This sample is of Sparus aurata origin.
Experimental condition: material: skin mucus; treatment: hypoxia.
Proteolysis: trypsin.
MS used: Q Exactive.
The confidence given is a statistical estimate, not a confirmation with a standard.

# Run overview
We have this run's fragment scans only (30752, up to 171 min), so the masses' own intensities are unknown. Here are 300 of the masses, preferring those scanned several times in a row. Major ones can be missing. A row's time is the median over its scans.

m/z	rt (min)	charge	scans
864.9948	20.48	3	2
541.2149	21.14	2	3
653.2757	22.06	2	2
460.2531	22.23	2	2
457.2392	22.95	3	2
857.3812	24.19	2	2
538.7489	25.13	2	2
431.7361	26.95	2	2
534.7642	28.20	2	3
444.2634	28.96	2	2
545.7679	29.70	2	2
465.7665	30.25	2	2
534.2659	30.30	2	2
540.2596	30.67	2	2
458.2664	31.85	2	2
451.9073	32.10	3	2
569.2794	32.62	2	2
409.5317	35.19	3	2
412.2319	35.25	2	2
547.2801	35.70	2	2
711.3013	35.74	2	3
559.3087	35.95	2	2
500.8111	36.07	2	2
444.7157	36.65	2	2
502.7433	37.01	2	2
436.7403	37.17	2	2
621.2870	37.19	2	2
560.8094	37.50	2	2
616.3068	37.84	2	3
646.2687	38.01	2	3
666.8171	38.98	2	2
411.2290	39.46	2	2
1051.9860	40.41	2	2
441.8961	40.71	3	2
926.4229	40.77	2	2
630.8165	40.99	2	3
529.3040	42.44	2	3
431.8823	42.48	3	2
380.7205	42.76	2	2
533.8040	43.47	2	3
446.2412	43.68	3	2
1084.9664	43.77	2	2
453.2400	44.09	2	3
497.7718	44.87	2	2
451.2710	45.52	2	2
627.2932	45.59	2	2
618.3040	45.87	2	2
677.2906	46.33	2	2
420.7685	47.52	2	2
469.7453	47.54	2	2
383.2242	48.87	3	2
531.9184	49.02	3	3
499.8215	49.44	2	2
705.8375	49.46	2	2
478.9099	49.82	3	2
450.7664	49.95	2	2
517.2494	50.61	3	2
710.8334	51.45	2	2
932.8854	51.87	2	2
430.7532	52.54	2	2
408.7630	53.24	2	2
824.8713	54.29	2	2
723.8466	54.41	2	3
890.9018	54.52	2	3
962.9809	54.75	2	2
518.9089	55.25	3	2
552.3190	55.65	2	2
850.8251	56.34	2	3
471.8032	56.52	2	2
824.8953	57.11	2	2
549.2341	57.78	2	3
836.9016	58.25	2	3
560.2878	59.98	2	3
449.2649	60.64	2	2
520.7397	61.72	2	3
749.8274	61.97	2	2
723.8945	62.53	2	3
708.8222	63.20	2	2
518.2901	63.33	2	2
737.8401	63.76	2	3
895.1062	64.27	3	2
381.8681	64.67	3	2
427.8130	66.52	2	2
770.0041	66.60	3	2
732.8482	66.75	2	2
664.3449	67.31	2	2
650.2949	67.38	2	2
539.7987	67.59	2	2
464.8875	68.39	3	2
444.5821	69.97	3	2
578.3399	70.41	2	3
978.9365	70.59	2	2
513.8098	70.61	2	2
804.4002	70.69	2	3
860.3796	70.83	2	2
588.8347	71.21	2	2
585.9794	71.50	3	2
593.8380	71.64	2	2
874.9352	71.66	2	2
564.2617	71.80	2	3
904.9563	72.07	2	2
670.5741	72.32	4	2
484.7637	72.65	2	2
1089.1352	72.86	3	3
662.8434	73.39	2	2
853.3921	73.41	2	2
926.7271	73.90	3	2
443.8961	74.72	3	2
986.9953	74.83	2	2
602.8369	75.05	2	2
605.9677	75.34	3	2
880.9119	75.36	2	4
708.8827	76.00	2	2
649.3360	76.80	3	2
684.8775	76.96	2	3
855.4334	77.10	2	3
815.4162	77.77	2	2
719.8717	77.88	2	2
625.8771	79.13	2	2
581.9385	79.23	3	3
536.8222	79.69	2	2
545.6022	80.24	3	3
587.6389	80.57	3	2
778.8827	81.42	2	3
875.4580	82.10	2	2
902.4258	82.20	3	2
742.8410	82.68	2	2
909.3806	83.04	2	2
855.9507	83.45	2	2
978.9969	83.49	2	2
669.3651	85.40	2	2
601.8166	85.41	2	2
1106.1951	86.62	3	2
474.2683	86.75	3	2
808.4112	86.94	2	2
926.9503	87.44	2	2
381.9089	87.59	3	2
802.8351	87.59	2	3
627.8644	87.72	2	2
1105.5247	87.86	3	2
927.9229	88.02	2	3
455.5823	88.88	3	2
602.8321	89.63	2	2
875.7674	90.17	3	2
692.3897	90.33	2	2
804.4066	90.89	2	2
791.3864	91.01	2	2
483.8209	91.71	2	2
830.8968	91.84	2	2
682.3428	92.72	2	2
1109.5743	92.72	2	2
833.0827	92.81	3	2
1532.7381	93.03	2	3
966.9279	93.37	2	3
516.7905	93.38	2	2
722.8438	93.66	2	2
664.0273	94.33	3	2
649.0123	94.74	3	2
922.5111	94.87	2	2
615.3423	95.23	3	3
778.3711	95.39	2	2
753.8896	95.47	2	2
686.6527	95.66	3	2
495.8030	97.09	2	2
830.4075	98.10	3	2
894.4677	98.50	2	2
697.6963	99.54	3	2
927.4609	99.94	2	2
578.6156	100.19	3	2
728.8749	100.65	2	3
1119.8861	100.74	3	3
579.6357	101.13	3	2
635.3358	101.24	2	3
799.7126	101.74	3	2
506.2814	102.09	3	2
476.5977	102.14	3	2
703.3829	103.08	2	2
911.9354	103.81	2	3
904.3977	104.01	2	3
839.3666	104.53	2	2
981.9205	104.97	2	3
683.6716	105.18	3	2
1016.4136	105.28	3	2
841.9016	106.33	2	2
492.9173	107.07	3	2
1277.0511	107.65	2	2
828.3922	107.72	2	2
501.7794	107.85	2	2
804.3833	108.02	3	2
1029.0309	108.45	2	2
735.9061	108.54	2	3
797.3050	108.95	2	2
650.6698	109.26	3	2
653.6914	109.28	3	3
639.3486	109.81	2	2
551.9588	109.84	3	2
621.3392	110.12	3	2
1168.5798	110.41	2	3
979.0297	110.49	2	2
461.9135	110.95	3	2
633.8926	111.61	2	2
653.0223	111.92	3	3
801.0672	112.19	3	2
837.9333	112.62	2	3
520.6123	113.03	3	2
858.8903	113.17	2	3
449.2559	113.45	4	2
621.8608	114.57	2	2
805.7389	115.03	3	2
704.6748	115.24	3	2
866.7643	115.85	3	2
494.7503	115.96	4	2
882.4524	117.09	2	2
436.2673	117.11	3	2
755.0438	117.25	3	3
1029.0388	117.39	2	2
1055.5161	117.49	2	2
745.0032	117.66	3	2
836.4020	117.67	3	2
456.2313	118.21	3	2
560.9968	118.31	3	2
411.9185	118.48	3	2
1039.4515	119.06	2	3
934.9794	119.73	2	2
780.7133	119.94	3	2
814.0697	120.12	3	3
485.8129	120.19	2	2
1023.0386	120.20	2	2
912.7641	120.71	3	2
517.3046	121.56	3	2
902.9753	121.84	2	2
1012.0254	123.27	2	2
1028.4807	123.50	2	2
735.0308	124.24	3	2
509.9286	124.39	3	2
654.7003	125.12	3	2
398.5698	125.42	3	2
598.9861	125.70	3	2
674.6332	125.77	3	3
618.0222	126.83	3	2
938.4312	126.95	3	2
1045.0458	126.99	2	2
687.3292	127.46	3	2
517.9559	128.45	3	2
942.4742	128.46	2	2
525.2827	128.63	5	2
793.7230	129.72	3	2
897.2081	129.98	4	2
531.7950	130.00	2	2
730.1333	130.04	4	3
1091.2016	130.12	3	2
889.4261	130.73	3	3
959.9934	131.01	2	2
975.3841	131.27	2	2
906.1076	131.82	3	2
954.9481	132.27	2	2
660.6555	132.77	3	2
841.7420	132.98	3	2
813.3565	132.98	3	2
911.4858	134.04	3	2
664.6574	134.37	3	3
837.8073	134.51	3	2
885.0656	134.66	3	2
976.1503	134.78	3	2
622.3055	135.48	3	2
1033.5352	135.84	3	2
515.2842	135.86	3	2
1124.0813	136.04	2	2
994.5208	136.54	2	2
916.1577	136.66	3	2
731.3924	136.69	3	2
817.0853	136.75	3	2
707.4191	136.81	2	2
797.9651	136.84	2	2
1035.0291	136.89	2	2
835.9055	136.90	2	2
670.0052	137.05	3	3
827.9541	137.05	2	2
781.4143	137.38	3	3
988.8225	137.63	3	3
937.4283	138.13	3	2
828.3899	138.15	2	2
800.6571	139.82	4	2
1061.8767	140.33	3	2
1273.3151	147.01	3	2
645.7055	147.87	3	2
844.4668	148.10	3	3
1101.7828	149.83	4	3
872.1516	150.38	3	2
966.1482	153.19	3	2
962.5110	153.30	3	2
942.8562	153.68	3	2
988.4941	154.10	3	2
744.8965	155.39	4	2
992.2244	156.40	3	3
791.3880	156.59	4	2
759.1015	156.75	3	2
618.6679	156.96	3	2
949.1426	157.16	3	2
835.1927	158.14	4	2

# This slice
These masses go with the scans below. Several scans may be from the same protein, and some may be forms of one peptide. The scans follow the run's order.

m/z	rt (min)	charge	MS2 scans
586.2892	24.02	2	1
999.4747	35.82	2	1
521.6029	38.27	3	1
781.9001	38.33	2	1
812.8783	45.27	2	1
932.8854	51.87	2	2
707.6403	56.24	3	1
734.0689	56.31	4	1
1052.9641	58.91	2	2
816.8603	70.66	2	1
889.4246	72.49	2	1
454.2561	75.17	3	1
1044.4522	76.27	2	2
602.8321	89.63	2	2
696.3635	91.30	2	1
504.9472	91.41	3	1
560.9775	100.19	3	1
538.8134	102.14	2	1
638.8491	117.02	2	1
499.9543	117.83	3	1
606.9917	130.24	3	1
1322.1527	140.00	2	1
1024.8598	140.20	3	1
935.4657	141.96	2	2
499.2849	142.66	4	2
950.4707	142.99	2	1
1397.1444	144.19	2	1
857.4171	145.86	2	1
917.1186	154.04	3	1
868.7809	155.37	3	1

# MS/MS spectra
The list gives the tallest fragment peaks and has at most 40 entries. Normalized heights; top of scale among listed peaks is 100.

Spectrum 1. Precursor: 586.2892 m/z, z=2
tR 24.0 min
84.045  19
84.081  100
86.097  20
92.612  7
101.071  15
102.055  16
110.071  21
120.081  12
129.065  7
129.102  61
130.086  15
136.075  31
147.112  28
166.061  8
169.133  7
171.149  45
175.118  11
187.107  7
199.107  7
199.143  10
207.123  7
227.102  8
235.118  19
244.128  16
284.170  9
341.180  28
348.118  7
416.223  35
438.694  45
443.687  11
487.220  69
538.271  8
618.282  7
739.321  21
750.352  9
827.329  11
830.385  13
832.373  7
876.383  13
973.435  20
Possible sequences:
  VVPHDQSFDK | 90%
What each peak is:
imm. Q-NH3 84.045
imm. K-NH3 84.081
imm. Q 101.071
imm. H 110.071
imm. F 120.081
y1-H2O 129.102
y1-NH3 130.086
y1 147.112
a2 171.149
b2 199.143
y2-H2O 244.128
y7^2 438.694
y8^2 487.220
y6 739.321
y7 876.383
y8 973.435

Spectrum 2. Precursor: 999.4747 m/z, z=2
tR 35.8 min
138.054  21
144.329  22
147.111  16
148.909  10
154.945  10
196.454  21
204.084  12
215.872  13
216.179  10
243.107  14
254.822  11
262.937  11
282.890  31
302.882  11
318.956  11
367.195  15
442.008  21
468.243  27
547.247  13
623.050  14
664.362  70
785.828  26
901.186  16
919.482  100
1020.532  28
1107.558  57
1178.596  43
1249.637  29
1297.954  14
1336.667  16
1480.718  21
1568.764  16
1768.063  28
Possible sequences:
  STQNSGSSAASTPSAPVTGYK | 99%
What each peak is:
y1 147.111
internal QN 243.107
y3 367.195
y4 468.243
y6 664.362
y9 919.482
y10 1020.532
y11 1107.558
y12 1178.596
y13 1249.637
y14 1336.667
y16 1480.718

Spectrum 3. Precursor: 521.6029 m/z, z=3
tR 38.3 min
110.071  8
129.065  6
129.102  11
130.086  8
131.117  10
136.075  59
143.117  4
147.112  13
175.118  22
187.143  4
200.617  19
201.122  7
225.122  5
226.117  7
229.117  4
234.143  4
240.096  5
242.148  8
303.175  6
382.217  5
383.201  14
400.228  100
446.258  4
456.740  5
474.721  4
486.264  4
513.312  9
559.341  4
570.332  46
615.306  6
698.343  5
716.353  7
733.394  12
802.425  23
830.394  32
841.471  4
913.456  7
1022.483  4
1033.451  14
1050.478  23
Possible sequences:
  LTRDETNYGIPQR | 99%
What each peak is:
imm. Y 136.075
y1 175.118
a2 187.143
y3^2 200.617
internal PQ 226.117
y2 303.175
y3-H2O 382.217
y3-NH3 383.201
y3 400.228
b4 486.264
y4 513.312
y5 570.332
b5 615.306
b6-H2O 698.343
b6 716.353
y6 733.394
b7 830.394
a9 1022.483
b9-NH3 1033.451
b9 1050.478

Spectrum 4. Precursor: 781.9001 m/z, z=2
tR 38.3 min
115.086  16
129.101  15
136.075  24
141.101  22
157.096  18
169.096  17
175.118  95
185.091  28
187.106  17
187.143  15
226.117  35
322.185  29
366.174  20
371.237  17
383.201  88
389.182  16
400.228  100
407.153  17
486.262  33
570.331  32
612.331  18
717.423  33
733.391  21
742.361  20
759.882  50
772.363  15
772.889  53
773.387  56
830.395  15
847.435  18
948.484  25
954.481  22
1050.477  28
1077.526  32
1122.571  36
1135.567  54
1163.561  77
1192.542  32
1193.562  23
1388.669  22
The same neutral mass as scan 3, at another charge and at about the same time. Shared peaks include scan 3's b4, b7, b9, y1, y3, y5 and y6.
Possible sequences:
  LTRDETNYGIPQR | 99%
What each peak is:
imm. Y 136.075
y1 175.118
a2 187.143
internal PQ 226.117
b3 371.237
y3-NH3 383.201
y3 400.228
b4 486.262
y5 570.331
y6 733.391
prec-H2O^2 772.889
prec-NH3^2 773.387
b7 830.395
y7 847.435
y8 948.484
b9 1050.477
y9 1077.526
a10 1135.567
b10 1163.561
y10 1192.542
b12 1388.669

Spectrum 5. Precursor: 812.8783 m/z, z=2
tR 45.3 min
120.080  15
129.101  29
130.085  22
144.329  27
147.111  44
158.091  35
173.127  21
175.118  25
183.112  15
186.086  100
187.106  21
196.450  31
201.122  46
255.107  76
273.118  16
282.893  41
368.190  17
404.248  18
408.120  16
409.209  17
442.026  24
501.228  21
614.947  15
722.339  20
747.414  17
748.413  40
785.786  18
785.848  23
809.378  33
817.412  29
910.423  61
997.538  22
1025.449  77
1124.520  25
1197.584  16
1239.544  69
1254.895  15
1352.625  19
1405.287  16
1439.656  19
Possible sequences:
  NASLDVDTSGTC[+57.0215]SAVK | 99%
What each peak is:
y1-H2O 129.101
y1-NH3 130.085
y1 147.111
a2 158.091
internal SL-CO 173.127
internal SL-H2O 183.112
b2 186.086
internal SL 201.122
b3-H2O 255.107
b3 273.118
b4-H2O 368.190
y4 404.248
b5 501.228
y7 722.339
y8 809.378
y9 910.423
y10 1025.449
y11 1124.520
y12 1239.544
y13 1352.625
y14 1439.656

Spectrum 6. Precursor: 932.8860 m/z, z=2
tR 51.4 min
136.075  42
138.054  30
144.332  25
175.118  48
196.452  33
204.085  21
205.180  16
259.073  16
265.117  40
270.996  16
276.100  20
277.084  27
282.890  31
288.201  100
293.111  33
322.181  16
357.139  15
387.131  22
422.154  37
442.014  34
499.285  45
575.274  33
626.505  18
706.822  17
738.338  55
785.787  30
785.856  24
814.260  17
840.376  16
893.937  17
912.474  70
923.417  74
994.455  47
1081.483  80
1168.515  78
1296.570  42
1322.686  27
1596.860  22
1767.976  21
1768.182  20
Possible sequences:
  YEEM[+15.9949]QSSAGQYGDDLR | 99%
What each peak is:
imm. Y 136.075
y1 175.118
internal EM[+15.9949]-H2O 259.073
a2 265.117
internal M[+15.9949]Q 276.100
internal EM[+15.9949] 277.084
y2 288.201
b2 293.111
b3 422.154
y5 575.274
y6 738.338
y8 923.417
y9 994.455
y10 1081.483
y11 1168.515
y12 1296.570

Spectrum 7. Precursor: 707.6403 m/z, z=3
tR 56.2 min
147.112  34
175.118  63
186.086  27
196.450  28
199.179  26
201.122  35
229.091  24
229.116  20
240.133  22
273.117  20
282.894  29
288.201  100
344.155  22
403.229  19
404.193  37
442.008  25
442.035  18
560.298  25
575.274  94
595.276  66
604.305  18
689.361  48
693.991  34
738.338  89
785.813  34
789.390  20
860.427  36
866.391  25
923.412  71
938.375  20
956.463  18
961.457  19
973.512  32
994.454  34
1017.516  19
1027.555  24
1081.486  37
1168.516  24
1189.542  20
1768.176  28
Compared with scan 6, the neutral mass is about 256.14 Da heavier. The peaks in common include that scan's y1, y2, y5, y6, y8, y9, y10 and y11.
Possible sequences:
  QKYEEM[+15.9949]QSSAGQYGDDLR | 90%
What each peak is:
y1 175.118
internal GQ 186.086
internal DL-CO 201.122
internal DL 229.116
b2-NH3 240.133
y2 288.201
internal SAGQ 344.155
y3 403.229
y5 575.274
y6 738.338
y7 866.391
y8 923.412
y9 994.454
y10 1081.486
y11 1168.516

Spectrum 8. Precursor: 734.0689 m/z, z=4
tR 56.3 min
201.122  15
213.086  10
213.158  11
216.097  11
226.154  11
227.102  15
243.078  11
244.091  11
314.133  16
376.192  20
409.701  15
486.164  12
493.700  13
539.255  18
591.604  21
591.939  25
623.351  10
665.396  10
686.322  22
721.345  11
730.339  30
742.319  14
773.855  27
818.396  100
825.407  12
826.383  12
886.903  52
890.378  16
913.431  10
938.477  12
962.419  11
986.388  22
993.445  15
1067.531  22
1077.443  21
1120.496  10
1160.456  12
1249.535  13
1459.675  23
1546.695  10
Possible sequences:
  SSPKEEEEEDPESPLEEEEEEAEKK with an M+1 precursor | 60%
What each peak is:
internal PES 314.133
y15^3 591.604
y15^3 iso1 591.939
y12^2 730.339
internal PKEEEE 742.319
y13^2 773.855
y15^2 886.903
y9 1120.496
b10 1160.456
y10 1249.535
y12 1459.675
y13 1546.695

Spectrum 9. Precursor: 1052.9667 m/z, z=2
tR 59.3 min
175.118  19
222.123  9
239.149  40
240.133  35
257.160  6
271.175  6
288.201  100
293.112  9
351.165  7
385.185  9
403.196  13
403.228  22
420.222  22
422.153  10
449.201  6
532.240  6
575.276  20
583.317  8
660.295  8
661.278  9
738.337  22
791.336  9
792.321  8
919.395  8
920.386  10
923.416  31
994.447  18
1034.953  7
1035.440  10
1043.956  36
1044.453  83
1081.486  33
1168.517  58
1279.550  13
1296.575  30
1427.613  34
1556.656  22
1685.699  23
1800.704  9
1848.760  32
Against scan 7, the neutral mass is about 15.98 Da lighter. The peaks in common include that scan's y2, y3, y5, y6, y8, y9, y10 and y11.
Possible sequences:
  QKYEEMQSSAGQYGDDLR | 99%
What each peak is:
y1 175.118
b2-H2O 239.149
b2-NH3 240.133
b2 257.160
y2-NH3 271.175
y2 288.201
internal YE 293.112
b3-NH3 403.196
y3 403.228
b3 420.222
internal YEE 422.153
b4-NH3 532.240
y5 575.276
b5-H2O 660.295
b5-NH3 661.278
y6 738.337
b6-H2O 791.336
b6-NH3 792.321
b7-H2O 919.395
y8 923.416
y9 994.447
prec-H2O^2 1043.956
prec-NH3^2 1044.453
y10 1081.486
y11 1168.517
y12-NH3 1279.550
y12 1296.575
y13 1427.613
y14 1556.656
y15 1685.699
b16-NH3 1800.704
y16 1848.760

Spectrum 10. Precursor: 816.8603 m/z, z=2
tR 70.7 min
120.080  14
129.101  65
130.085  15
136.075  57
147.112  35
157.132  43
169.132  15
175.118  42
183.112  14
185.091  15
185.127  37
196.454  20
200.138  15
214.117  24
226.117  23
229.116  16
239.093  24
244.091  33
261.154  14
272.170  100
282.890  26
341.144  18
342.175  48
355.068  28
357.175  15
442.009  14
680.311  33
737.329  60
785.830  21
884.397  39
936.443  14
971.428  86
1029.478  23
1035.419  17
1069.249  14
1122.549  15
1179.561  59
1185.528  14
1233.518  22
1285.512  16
Possible sequences:
  AIYSYC[+57.0215]SQIC[+57.0215]DPR | 90%
What each peak is:
imm. Y 136.075
a2 157.132
y1 175.118
b2 185.127
y2 272.170
y8 1035.419
y10 1285.512

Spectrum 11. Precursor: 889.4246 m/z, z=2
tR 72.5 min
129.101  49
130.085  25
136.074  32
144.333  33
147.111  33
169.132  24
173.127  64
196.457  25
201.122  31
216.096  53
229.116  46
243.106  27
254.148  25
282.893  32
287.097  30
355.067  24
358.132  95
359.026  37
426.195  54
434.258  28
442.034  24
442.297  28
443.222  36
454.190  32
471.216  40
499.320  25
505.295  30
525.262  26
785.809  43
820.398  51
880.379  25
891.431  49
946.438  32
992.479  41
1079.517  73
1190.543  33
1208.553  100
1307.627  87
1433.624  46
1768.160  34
Possible sequences:
  AGNDLVESTAGEEASSLK | 99%
What each peak is:
y1-H2O 129.101
y1-NH3 130.085
y1 147.111
internal SL-CO 173.127
internal SL 201.122
internal DL 229.116
b3 243.106
internal GND 287.097
b4 358.132
y4 434.258
a5 443.222
b5-NH3 454.190
b5 471.216
y5 505.295
y8 820.398
y9 891.431
y10 992.479
y11 1079.517
y12-H2O 1190.543
y12 1208.553
y13 1307.627

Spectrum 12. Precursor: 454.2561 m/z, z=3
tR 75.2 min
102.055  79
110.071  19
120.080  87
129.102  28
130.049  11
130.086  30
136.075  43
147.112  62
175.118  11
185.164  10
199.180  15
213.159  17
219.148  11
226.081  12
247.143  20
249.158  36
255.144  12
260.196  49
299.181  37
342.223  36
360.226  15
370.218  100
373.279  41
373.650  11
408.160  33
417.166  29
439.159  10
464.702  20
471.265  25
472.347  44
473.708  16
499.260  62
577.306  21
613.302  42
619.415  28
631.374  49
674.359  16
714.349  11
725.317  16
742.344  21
Possible sequences:
  RAAAENEFVLLK | 99%
What each peak is:
imm. E 102.055
imm. F 120.080
y1-H2O 129.102
y1-NH3 130.086
y1 147.112
internal VL-CO 185.164
internal VL 213.159
internal FV-CO 219.148
internal FV 247.143
y2 260.196
b3 299.181
a4 342.223
internal FVL 360.226
b4 370.218
y3 373.279
a5 471.265
y4 472.347
b5 499.260
b6 613.302
y5 619.415
a7 714.349
b7-NH3 725.317
b7 742.344

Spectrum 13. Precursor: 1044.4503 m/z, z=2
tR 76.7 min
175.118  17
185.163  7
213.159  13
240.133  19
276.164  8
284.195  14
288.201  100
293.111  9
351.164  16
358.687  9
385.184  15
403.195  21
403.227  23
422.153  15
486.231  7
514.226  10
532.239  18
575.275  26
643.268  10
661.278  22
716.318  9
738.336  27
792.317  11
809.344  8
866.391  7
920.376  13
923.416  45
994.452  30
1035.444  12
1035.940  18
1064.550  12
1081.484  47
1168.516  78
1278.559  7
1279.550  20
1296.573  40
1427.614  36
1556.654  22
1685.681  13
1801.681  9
Against scan 9, this peptide measures about 17.03 Da lighter. Recurring here: scan 9's y6, y8, y9, y10, y11, y12, y13 and y14. Moved by the same mass: scan 9's b2 to 240.133, b3 to 403.195.
Possible sequences:
  [-17.0265]-QKYEEMQSSAGQYGDDLR | 99%
What each peak is:
y1 175.118
b2 240.133
y2 288.201
internal YE 293.111
b3-H2O 385.184
b3 403.195
y3 403.227
internal YEE 422.153
b4-H2O 514.226
b4 532.239
y5 575.275
b5-H2O 643.268
b5 661.278
y6 738.336
b6 792.317
y7 866.391
b7 920.376
y8 923.416
y9 994.452
prec-H2O^2 1035.444
prec-NH3^2 1035.940
y10 1081.484
y11 1168.516
y12-H2O 1278.559
y12-NH3 1279.550
y12 1296.573
y13 1427.614
y14 1556.654

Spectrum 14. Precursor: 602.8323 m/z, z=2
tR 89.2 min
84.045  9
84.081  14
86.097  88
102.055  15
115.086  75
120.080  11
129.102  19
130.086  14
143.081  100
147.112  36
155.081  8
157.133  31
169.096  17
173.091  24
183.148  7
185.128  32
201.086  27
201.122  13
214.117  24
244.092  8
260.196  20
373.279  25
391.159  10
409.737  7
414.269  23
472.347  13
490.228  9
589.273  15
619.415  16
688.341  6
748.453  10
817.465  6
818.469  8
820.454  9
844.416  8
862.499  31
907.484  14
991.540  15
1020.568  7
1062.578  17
Compared with scan 12, this peptide measures about 156.10 Da lighter. Recurring here: scan 12's y1, y2, y3, y4 and y5. Moved by the same mass: that scan's b3 to 143.081 (b2 here), b4 to 214.117 (b3 here).
Possible sequences:
  AAAENEFVLLK | 99%
What each peak is:
imm. E-H2O 84.045
imm. K-NH3 84.081
imm. L/I 86.097
imm. E 102.055
a2 115.086
imm. F 120.080
y1-H2O 129.102
y1-NH3 130.086
b2 143.081
y1 147.112
internal AE-CO 173.091
internal AE 201.086
b3 214.117
internal EN 244.092
y2 260.196
y3 373.279
internal NEF 391.159
y4 472.347
internal NEFV 490.228
y5 619.415
y6 748.453
y7 862.499
y8 991.540
y9 1062.578

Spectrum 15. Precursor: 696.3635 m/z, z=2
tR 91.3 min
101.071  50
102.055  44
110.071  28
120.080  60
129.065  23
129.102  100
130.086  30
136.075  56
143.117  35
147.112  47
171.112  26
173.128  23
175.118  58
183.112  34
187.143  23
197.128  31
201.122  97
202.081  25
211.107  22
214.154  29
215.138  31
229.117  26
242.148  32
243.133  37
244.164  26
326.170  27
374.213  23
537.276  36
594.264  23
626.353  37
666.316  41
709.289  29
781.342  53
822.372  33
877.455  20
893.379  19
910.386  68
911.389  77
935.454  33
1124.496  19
Possible sequences:
  IETILLDATC[+57.0215]SR | 99%
What each peak is:
imm. E 102.055
y1 175.118
a2 215.138
b2 243.133
b3-H2O 326.170
y5 594.264
y6 709.289
y7 822.372
y8 935.454
Probably mixed in: QLSSSVTGLSNVEDEYAQR, charge 3, m/z 695.00; its peaks: b2 242.148, y3 374.213, y4 537.276, y5 666.316, y6 781.342, y7 910.386

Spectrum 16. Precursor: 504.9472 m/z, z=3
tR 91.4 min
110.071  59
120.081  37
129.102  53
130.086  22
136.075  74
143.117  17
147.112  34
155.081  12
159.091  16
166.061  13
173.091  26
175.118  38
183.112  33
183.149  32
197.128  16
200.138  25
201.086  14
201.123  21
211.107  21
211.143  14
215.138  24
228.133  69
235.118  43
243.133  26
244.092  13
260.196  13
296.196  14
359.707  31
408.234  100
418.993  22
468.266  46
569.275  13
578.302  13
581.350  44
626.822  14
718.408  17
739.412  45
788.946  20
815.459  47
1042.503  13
Possible sequences:
  LNLEIDPHIHGVR | 99%
What each peak is:
imm. H 110.071
y1 175.118
a2 200.138
b2-NH3 211.107
internal LE-CO 215.138
b2 228.133
internal PH 235.118
internal LE 243.133
y6^2 359.707
y7^2 408.234
y4 468.266
y10-NH3^2 578.302
y5 581.350
y6 718.408
y7 815.459

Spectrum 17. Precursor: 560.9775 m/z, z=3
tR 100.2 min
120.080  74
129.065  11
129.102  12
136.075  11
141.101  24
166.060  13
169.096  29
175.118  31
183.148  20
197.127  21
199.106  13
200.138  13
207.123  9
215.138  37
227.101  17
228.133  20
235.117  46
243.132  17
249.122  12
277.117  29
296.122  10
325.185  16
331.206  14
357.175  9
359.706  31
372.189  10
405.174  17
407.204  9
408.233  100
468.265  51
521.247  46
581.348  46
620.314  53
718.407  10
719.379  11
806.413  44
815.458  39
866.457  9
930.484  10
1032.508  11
Relative to scan 16, the neutral mass is about 168.09 Da heavier. The peaks in common include scan 16's y1, y4, y5, y6, y6^2, y7 and y7^2.
Possible sequences:
  APLNLEIDPHIHGVR | 99%
What each peak is:
a2 141.101
b2 169.096
y1 175.118
internal PLN 325.185
y3 331.206
internal NLE 357.175
y6^2 359.706
y7^2 408.233
y4 468.265
y5 581.348
y6 718.407
y7 815.458
b8 866.457
y8 930.484

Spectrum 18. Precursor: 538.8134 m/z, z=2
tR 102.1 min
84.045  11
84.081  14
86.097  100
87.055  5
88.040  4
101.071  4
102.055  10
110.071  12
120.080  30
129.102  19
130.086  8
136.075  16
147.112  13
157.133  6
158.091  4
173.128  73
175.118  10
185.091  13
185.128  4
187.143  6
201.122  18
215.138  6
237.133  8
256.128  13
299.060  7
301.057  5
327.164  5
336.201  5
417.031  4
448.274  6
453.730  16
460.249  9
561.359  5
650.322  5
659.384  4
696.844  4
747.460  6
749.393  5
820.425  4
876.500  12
Possible sequences:
  SIESVISTLK | 99%
What each peak is:
imm. E-H2O 84.045
imm. K-NH3 84.081
imm. L/I 86.097
imm. E 102.055
y1-H2O 129.102
y1-NH3 130.086
y1 147.112
a2 173.128
internal TL-CO 187.143
b2 201.122
internal TL 215.138
y4 448.274
y5 561.359
y7 747.460
y8 876.500

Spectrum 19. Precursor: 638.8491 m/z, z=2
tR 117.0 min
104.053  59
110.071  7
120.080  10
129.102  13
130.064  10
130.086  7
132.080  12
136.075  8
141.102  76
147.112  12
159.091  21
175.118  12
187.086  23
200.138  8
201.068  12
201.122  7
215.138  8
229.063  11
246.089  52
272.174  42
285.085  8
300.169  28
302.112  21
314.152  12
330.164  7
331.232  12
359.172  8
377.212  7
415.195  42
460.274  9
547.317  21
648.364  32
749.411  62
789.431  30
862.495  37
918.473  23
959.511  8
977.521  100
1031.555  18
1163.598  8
Possible sequences:
  LWDLTTGLTTR | 99%
What each peak is:
imm. W 159.091
y1 175.118
internal LT 215.138
a2 272.174
b2 300.169
internal WD 302.112
internal DLT 330.164
y3 377.212
b3 415.195
y5 547.317
y6 648.364
y7 749.411
y8 862.495
y9-H2O 959.511
y9 977.521
y10 1163.598
Probably mixed in: MNLESEIEALK, charge 2, m/z 638.83; its peaks: y1 147.112, b2 246.089, y3 331.232, b3 359.172, y4 460.274, y7 789.431, y8 918.473, y9 1031.555

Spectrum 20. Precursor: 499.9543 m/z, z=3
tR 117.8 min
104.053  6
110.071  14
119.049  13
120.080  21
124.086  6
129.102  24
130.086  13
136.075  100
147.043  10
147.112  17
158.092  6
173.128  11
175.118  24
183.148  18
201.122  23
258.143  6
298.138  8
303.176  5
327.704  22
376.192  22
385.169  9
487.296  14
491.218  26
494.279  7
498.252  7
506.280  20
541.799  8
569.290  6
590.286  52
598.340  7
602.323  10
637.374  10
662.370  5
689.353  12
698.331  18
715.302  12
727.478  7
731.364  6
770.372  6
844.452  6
Possible sequences:
  LRIRDLEDALQR | 99%
What each peak is:
y1-NH3 158.092
y1 175.118
y2 303.176
b5^2 327.704
y4 487.296
prec-NH3^3 494.279
b8^2 506.280
b9^2 541.799
b10^2 598.340
y5 602.323
b5-NH3 637.374
b11^2 662.370
y6 731.364
y7 844.452
Probably mixed in: SPAEIAELVVDNSR, charge 3, m/z 500.60; its peaks: y3 376.192, b4 385.169, y4 491.218, b5 498.252, b6 569.290, y5 590.286, y6 689.353, b7 698.331

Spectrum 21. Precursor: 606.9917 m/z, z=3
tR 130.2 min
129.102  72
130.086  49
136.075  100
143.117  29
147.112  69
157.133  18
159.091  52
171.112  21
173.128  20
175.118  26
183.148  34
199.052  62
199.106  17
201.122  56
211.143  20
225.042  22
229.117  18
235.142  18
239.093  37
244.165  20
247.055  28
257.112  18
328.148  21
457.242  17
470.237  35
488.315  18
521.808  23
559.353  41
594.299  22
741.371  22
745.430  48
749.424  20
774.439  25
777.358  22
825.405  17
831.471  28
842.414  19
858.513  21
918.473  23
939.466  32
Possible sequences:
  AVHSNPGNPSLWALLSR | 90%
What each peak is:
a2 143.117
imm. W 159.091
b2 171.112
y1 175.118
y4 488.315
y5 559.353
y6 745.430
b8 777.358
y7 858.513

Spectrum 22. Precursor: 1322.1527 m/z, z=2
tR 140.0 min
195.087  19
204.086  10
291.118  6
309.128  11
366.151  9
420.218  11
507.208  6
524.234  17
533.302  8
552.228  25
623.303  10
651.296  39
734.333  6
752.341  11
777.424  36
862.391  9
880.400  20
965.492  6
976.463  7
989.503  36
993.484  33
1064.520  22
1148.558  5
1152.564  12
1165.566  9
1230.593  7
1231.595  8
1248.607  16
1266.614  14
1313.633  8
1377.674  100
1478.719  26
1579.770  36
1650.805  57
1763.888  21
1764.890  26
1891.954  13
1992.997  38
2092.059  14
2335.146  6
Possible sequences:
  GHNGWVTQIATTPQYPDMILSASR | 99%
What each peak is:
b2 195.087
b3-H2O 291.118
b3 309.128
b4 366.151
y4 420.218
a5 524.234
y5 533.302
b5 552.228
a6 623.303
b6 651.296
b7-H2O 734.333
b7 752.341
y7 777.424
b8-H2O 862.391
b8 880.400
a9 965.492
b9-NH3 976.463
y9 989.503
b9 993.484
b10 1064.520
y10 1152.564
b11 1165.566
b12-H2O 1248.607
b12 1266.614
prec-NH3^2 1313.633
y12 1377.674
y13 1478.719
y14 1579.770
y15 1650.805
y16 1763.888
y16 iso1 1764.890
y17 1891.954
y18 1992.997
y19 2092.059
y21 2335.146

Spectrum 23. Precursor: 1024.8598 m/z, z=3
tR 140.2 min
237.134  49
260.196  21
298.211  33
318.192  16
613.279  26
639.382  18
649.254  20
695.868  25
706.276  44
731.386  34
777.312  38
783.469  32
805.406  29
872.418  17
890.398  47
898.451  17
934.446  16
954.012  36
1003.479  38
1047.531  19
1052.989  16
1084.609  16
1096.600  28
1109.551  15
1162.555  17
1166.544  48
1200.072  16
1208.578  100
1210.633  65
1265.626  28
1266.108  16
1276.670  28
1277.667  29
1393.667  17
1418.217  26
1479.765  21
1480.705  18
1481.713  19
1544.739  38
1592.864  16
Possible sequences:
  VVVLESRPTDNPTALSNLYILAGHENSY | 90%
What each peak is:
b3 298.211
y5 649.254
b13-H2O^2 695.868
y6 706.276
b14-H2O^2 731.386
y7 777.312
b7 783.469
y8 890.398
b18^2 954.012
y9 1003.479
b10 1096.600
y10 1166.544
b11 1210.633
y12 1393.667
b14 1479.765
y13 1480.705
y13 iso1 1481.713
b15 1592.864
Probably mixed in: GDVDASLPTIEGDMKGPEVDIEGPEFDIK, charge 3, m/z 1025.16; its peaks: y2 260.196, y7 805.406, y8 934.446, y9 1047.531, y10 1162.555, y14 1544.739

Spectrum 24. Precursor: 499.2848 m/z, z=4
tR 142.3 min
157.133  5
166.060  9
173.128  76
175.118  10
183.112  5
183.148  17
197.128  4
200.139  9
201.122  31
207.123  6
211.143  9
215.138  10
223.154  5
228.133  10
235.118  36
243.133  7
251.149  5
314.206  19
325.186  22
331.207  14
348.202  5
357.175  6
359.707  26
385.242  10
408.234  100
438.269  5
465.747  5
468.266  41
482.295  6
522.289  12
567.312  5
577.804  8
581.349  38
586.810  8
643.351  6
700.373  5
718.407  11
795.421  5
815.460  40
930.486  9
Relative to scan 17, the neutral mass is about 313.20 Da heavier. Recurring here: that scan's y3, y4, y5, y6, y6^2, y7, y7^2 and y8. Shifted by that mass: scan 17's b2 to 482.295 (b5 here).
Possible sequences:
  SLLAPLNLEIDPHIHGVR | 99%
What each peak is:
a2 173.128
y1 175.118
b2-H2O 183.112
internal PL-CO 183.148
internal LN-CO 200.139
b2 201.122
internal PH-CO 207.123
internal PL 211.143
internal LE-CO 215.138
internal HI-CO 223.154
internal LN 228.133
internal PH 235.118
internal LE 243.133
internal HI 251.149
b3 314.206
internal PLN 325.186
y3 331.207
internal PHI 348.202
internal NLE 357.175
y6^2 359.707
b4 385.242
y7^2 408.234
internal PLNL 438.269
y8^2 465.747
y4 468.266
b5 482.295
y9^2 522.289
internal PLNLE 567.312
y10-H2O^2 577.804
y5 581.349
y10^2 586.810
y11^2 643.351
y12^2 700.373
y6 718.407
y7 815.460
y8 930.486

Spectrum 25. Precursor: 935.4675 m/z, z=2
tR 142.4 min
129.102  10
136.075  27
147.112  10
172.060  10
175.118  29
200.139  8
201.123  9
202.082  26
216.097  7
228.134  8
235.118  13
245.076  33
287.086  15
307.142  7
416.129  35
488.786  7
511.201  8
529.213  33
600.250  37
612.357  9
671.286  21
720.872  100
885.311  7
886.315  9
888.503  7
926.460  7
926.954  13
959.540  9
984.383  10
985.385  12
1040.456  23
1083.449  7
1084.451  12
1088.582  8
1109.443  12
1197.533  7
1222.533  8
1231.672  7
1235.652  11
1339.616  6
Possible sequences:
  SNIDGMFEAYIANLRR | 90%
What each peak is:
imm. Y 136.075
y1 175.118
internal NI-CO 200.139
b2 202.082
internal NI 228.134
y8^2 488.786
b6-H2O 600.250
y5-NH3 612.357
y12^2 720.872
y7-NH3 888.503
prec-H2O^2 926.460
prec-NH3^2 926.954
y8-NH3 959.540
y9-NH3 1088.582
y10-NH3 1235.652

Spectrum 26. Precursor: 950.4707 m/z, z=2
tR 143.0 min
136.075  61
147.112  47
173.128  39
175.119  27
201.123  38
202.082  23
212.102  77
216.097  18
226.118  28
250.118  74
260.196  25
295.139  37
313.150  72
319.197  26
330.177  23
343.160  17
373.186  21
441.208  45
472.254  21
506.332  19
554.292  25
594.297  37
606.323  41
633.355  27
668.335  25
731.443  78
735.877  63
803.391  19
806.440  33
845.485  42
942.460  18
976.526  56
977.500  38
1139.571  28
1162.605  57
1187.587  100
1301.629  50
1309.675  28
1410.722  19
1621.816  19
Possible sequences:
  NYPNTFWMNPQFVIK with an M+1 precursor | 99%
What each peak is:
imm. Y 136.075
y1 147.112
a2 250.118
y2 260.196
internal PNT-H2O 295.139
internal PNT 313.150
internal PQF 373.186
internal PQFV 472.254
y4 506.332
y6 731.443
y7 845.485
y8 976.526
y9 1162.605
y10 1309.675
y11 1410.722
y13 1621.816

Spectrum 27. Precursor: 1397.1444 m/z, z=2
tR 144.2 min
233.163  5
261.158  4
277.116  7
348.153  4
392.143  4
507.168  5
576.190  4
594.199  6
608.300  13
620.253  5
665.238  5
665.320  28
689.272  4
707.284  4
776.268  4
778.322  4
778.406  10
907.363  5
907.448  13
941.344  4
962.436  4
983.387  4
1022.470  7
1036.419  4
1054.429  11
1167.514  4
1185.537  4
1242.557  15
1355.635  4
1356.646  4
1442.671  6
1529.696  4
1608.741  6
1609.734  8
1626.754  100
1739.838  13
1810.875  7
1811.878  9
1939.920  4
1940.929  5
Possible sequences:
  LFEDDSFEALPSSLGYDELGPNSYK | 99%
What each peak is:
a2 233.163
b2 261.158
internal FE 277.116
internal FEA 348.153
internal FED 392.143
internal FEDD 507.168
y5 608.300
b5 620.253
y6 665.320
b6-H2O 689.272
b6 707.284
y7 778.406
y8 907.448
b8 983.387
y9 1022.470
b9-H2O 1036.419
b9 1054.429
b10 1167.514
y10 1185.537
y11 1242.557
y12 1355.635
y12 iso1 1356.646
y13 1442.671
y14 1529.696
b15 1608.741
y15-NH3 1609.734
y15 1626.754
y16 1739.838
y17 1810.875
y17 iso1 1811.878
y18 1939.920
y18 iso1 1940.929

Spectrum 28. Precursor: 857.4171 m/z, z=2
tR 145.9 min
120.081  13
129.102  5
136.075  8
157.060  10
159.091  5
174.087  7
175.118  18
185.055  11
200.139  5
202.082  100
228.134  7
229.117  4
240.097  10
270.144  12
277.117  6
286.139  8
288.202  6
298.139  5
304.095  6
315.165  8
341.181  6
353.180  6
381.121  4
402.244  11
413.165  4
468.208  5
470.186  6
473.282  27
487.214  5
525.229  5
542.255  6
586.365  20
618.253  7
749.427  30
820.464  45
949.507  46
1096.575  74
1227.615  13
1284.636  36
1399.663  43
Possible sequences:
  SNIDGMFEAYIANLR | 99%
What each peak is:
imm. F 120.081
imm. Y 136.075
a2 174.087
y1 175.118
b2-NH3 185.055
internal NI-CO 200.139
b2 202.082
internal NI 228.134
internal ID 229.117
internal FE 277.117
internal IDG 286.139
y2 288.202
b3-NH3 298.139
internal DGM 304.095
b3 315.165
y3 402.244
b4-NH3 413.165
b5-NH3 470.186
y4 473.282
b5 487.214
y5 586.365
b6 618.253
y6 749.427
y7 820.464
y8 949.507
y9 1096.575
y10 1227.615
y11 1284.636
y12 1399.663

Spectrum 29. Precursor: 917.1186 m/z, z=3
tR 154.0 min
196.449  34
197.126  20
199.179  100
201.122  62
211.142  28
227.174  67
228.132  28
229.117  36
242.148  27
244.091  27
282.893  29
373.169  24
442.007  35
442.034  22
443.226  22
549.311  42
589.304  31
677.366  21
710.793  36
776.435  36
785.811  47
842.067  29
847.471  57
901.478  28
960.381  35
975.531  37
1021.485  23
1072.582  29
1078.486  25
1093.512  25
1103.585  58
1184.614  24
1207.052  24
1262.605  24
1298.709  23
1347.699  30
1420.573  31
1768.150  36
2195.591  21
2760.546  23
Possible sequences:
  SLMEDC[+57.0215]RDGGAIDLIQQAVQNLFR | 90%
What each peak is:
b2 201.122
internal GAI 242.148
y4 549.311
y5 677.366
b13^2 710.793
y6 776.435
y7 847.471
y8 975.531
y9 1103.585
b13 1420.573

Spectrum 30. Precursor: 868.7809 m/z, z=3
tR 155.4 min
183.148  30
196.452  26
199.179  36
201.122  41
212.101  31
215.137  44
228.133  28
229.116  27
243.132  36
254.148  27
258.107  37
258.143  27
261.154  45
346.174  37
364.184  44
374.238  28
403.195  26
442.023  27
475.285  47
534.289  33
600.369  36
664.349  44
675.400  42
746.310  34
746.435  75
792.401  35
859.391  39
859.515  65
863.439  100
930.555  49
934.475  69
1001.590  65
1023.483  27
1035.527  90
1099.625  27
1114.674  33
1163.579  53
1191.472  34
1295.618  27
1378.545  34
Possible sequences:
  TDIC[+57.0215]QGALGDC[+57.0215]WLLAAIASLTLNK | 98%
What each peak is:
y2 261.154
y3 374.238
y4 475.285
y6 675.400
b7 746.310
y7 746.435
b8 859.391
y8 859.515
y9 930.555
y10 1001.590
y11 1114.674
b11 1191.472

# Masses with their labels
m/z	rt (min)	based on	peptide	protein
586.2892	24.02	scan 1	VVPHDQSFDK	Calpain-2 catalytic subunit (A0A671YMV5)
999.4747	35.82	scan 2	STQNSGSSAASTPSAPVTGYK	LPP
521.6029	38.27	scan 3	LTRDETNYGIPQR	RACK1
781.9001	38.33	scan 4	LTRDETNYGIPQR	RACK1
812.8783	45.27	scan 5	NASLDVDTSGTC[+57.0215]SAVK	DST
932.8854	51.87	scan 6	YEEM[+15.9949]QSSAGQYGDDLR	Keratin 4 (A0A671XAX9) (or a close relative)
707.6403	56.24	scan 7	QKYEEM[+15.9949]QSSAGQYGDDLR	Keratin 4 (A0A671XAX9) (or a close relative)
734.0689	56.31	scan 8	SSPKEEEEEDPESPLEEEEEEAEKK with an M+1 precursor (uncertain)	NUCKS1, if the peptide is right
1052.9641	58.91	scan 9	QKYEEMQSSAGQYGDDLR	Keratin 4 (A0A671XAX9) (or a close relative)
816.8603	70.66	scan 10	AIYSYC[+57.0215]SQIC[+57.0215]DPR	XAB2
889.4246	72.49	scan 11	AGNDLVESTAGEEASSLK	DST
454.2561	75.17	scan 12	RAAAENEFVLLK	Keratin 4 (A0A671XAX9) (or a close relative)
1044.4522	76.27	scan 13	[-17.0265]-QKYEEMQSSAGQYGDDLR	Keratin 4 (A0A671XAX9) (or a close relative)
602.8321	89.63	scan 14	AAAENEFVLLK	Keratin 4 (A0A671XAX9) (or a close relative)
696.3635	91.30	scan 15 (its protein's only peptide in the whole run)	IETILLDATC[+57.0215]SR	PAIP1 (rests on one peptide)
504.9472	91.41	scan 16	LNLEIDPHIHGVR	Keratin 4 (A0A671XAX9) (or a close relative)
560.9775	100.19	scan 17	APLNLEIDPHIHGVR	Keratin 4 (A0A671XAX9) (or a close relative)
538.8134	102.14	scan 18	SIESVISTLK	DST
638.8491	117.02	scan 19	LWDLTTGLTTR	RACK1
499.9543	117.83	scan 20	LRIRDLEDALQR	Keratin 4 (A0A671XAX9) (or a close relative)
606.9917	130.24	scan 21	AVHSNPGNPSLWALLSR	SKIC3
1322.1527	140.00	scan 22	GHNGWVTQIATTPQYPDMILSASR	RACK1
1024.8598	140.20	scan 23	VVVLESRPTDNPTALSNLYILAGHENSY	MAP4K5
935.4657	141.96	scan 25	SNIDGMFEAYIANLRR	Keratin 4 (A0A671XAX9) (or a close relative)
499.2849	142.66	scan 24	SLLAPLNLEIDPHIHGVR	Keratin 4 (A0A671XAX9) (or a close relative)
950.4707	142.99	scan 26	NYPNTFWMNPQFVIK with an M+1 precursor	Calpain-2 catalytic subunit (A0A671YMV5)
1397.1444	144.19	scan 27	LFEDDSFEALPSSLGYDELGPNSYK	Calpain-2 catalytic subunit (A0A671YMV5)
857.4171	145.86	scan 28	SNIDGMFEAYIANLR	Keratin 4 (A0A671XAX9) (or a close relative)
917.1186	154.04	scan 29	SLMEDC[+57.0215]RDGGAIDLIQQAVQNLFR	SKIC3
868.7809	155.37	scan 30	TDIC[+57.0215]QGALGDC[+57.0215]WLLAAIASLTLNK	Calpain-2 catalytic subunit (A0A671YMV5)

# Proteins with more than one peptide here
- Scans 1, 26, 27 and 30: 4 peptides of Calpain-2 catalytic subunit (LOC115597147, A0A671YMV5). These scans cover residues 45-69, 95-118, 124-133 and 376-390 of its 700 residues.
- Scans 3, 4, 19 and 22: 3 peptides of Small ribosomal subunit protein RACK1 (RACK1, A0A671VDH3). These scans cover residues 13-36, 45-57 and 89-99 of its 317 residues.
- Scans 5, 11 and 18: 3 peptides of Dystonin (DST, A0A671WQE1). These scans cover residues 1384-1393, 2754-2769 and 5126-5143 of its 6286 residues.
- Scans 6, 7, 9, 12, 13, 14, 16, 17, 20, 24, 25 and 28: 10 peptides of Keratin 4 (LOC115583917, A0A671XAX9). These scans cover residues 92-109, 155-170, 207-218, 305-322 and 372-383 of its 484 residues.
- Scans 21 and 29: 2 peptides of SKI3 subunit of superkiller complex (SKIC3, A0A671Y6Z5). These scans cover residues 677-700 and 1184-1200 of its 1570 residues.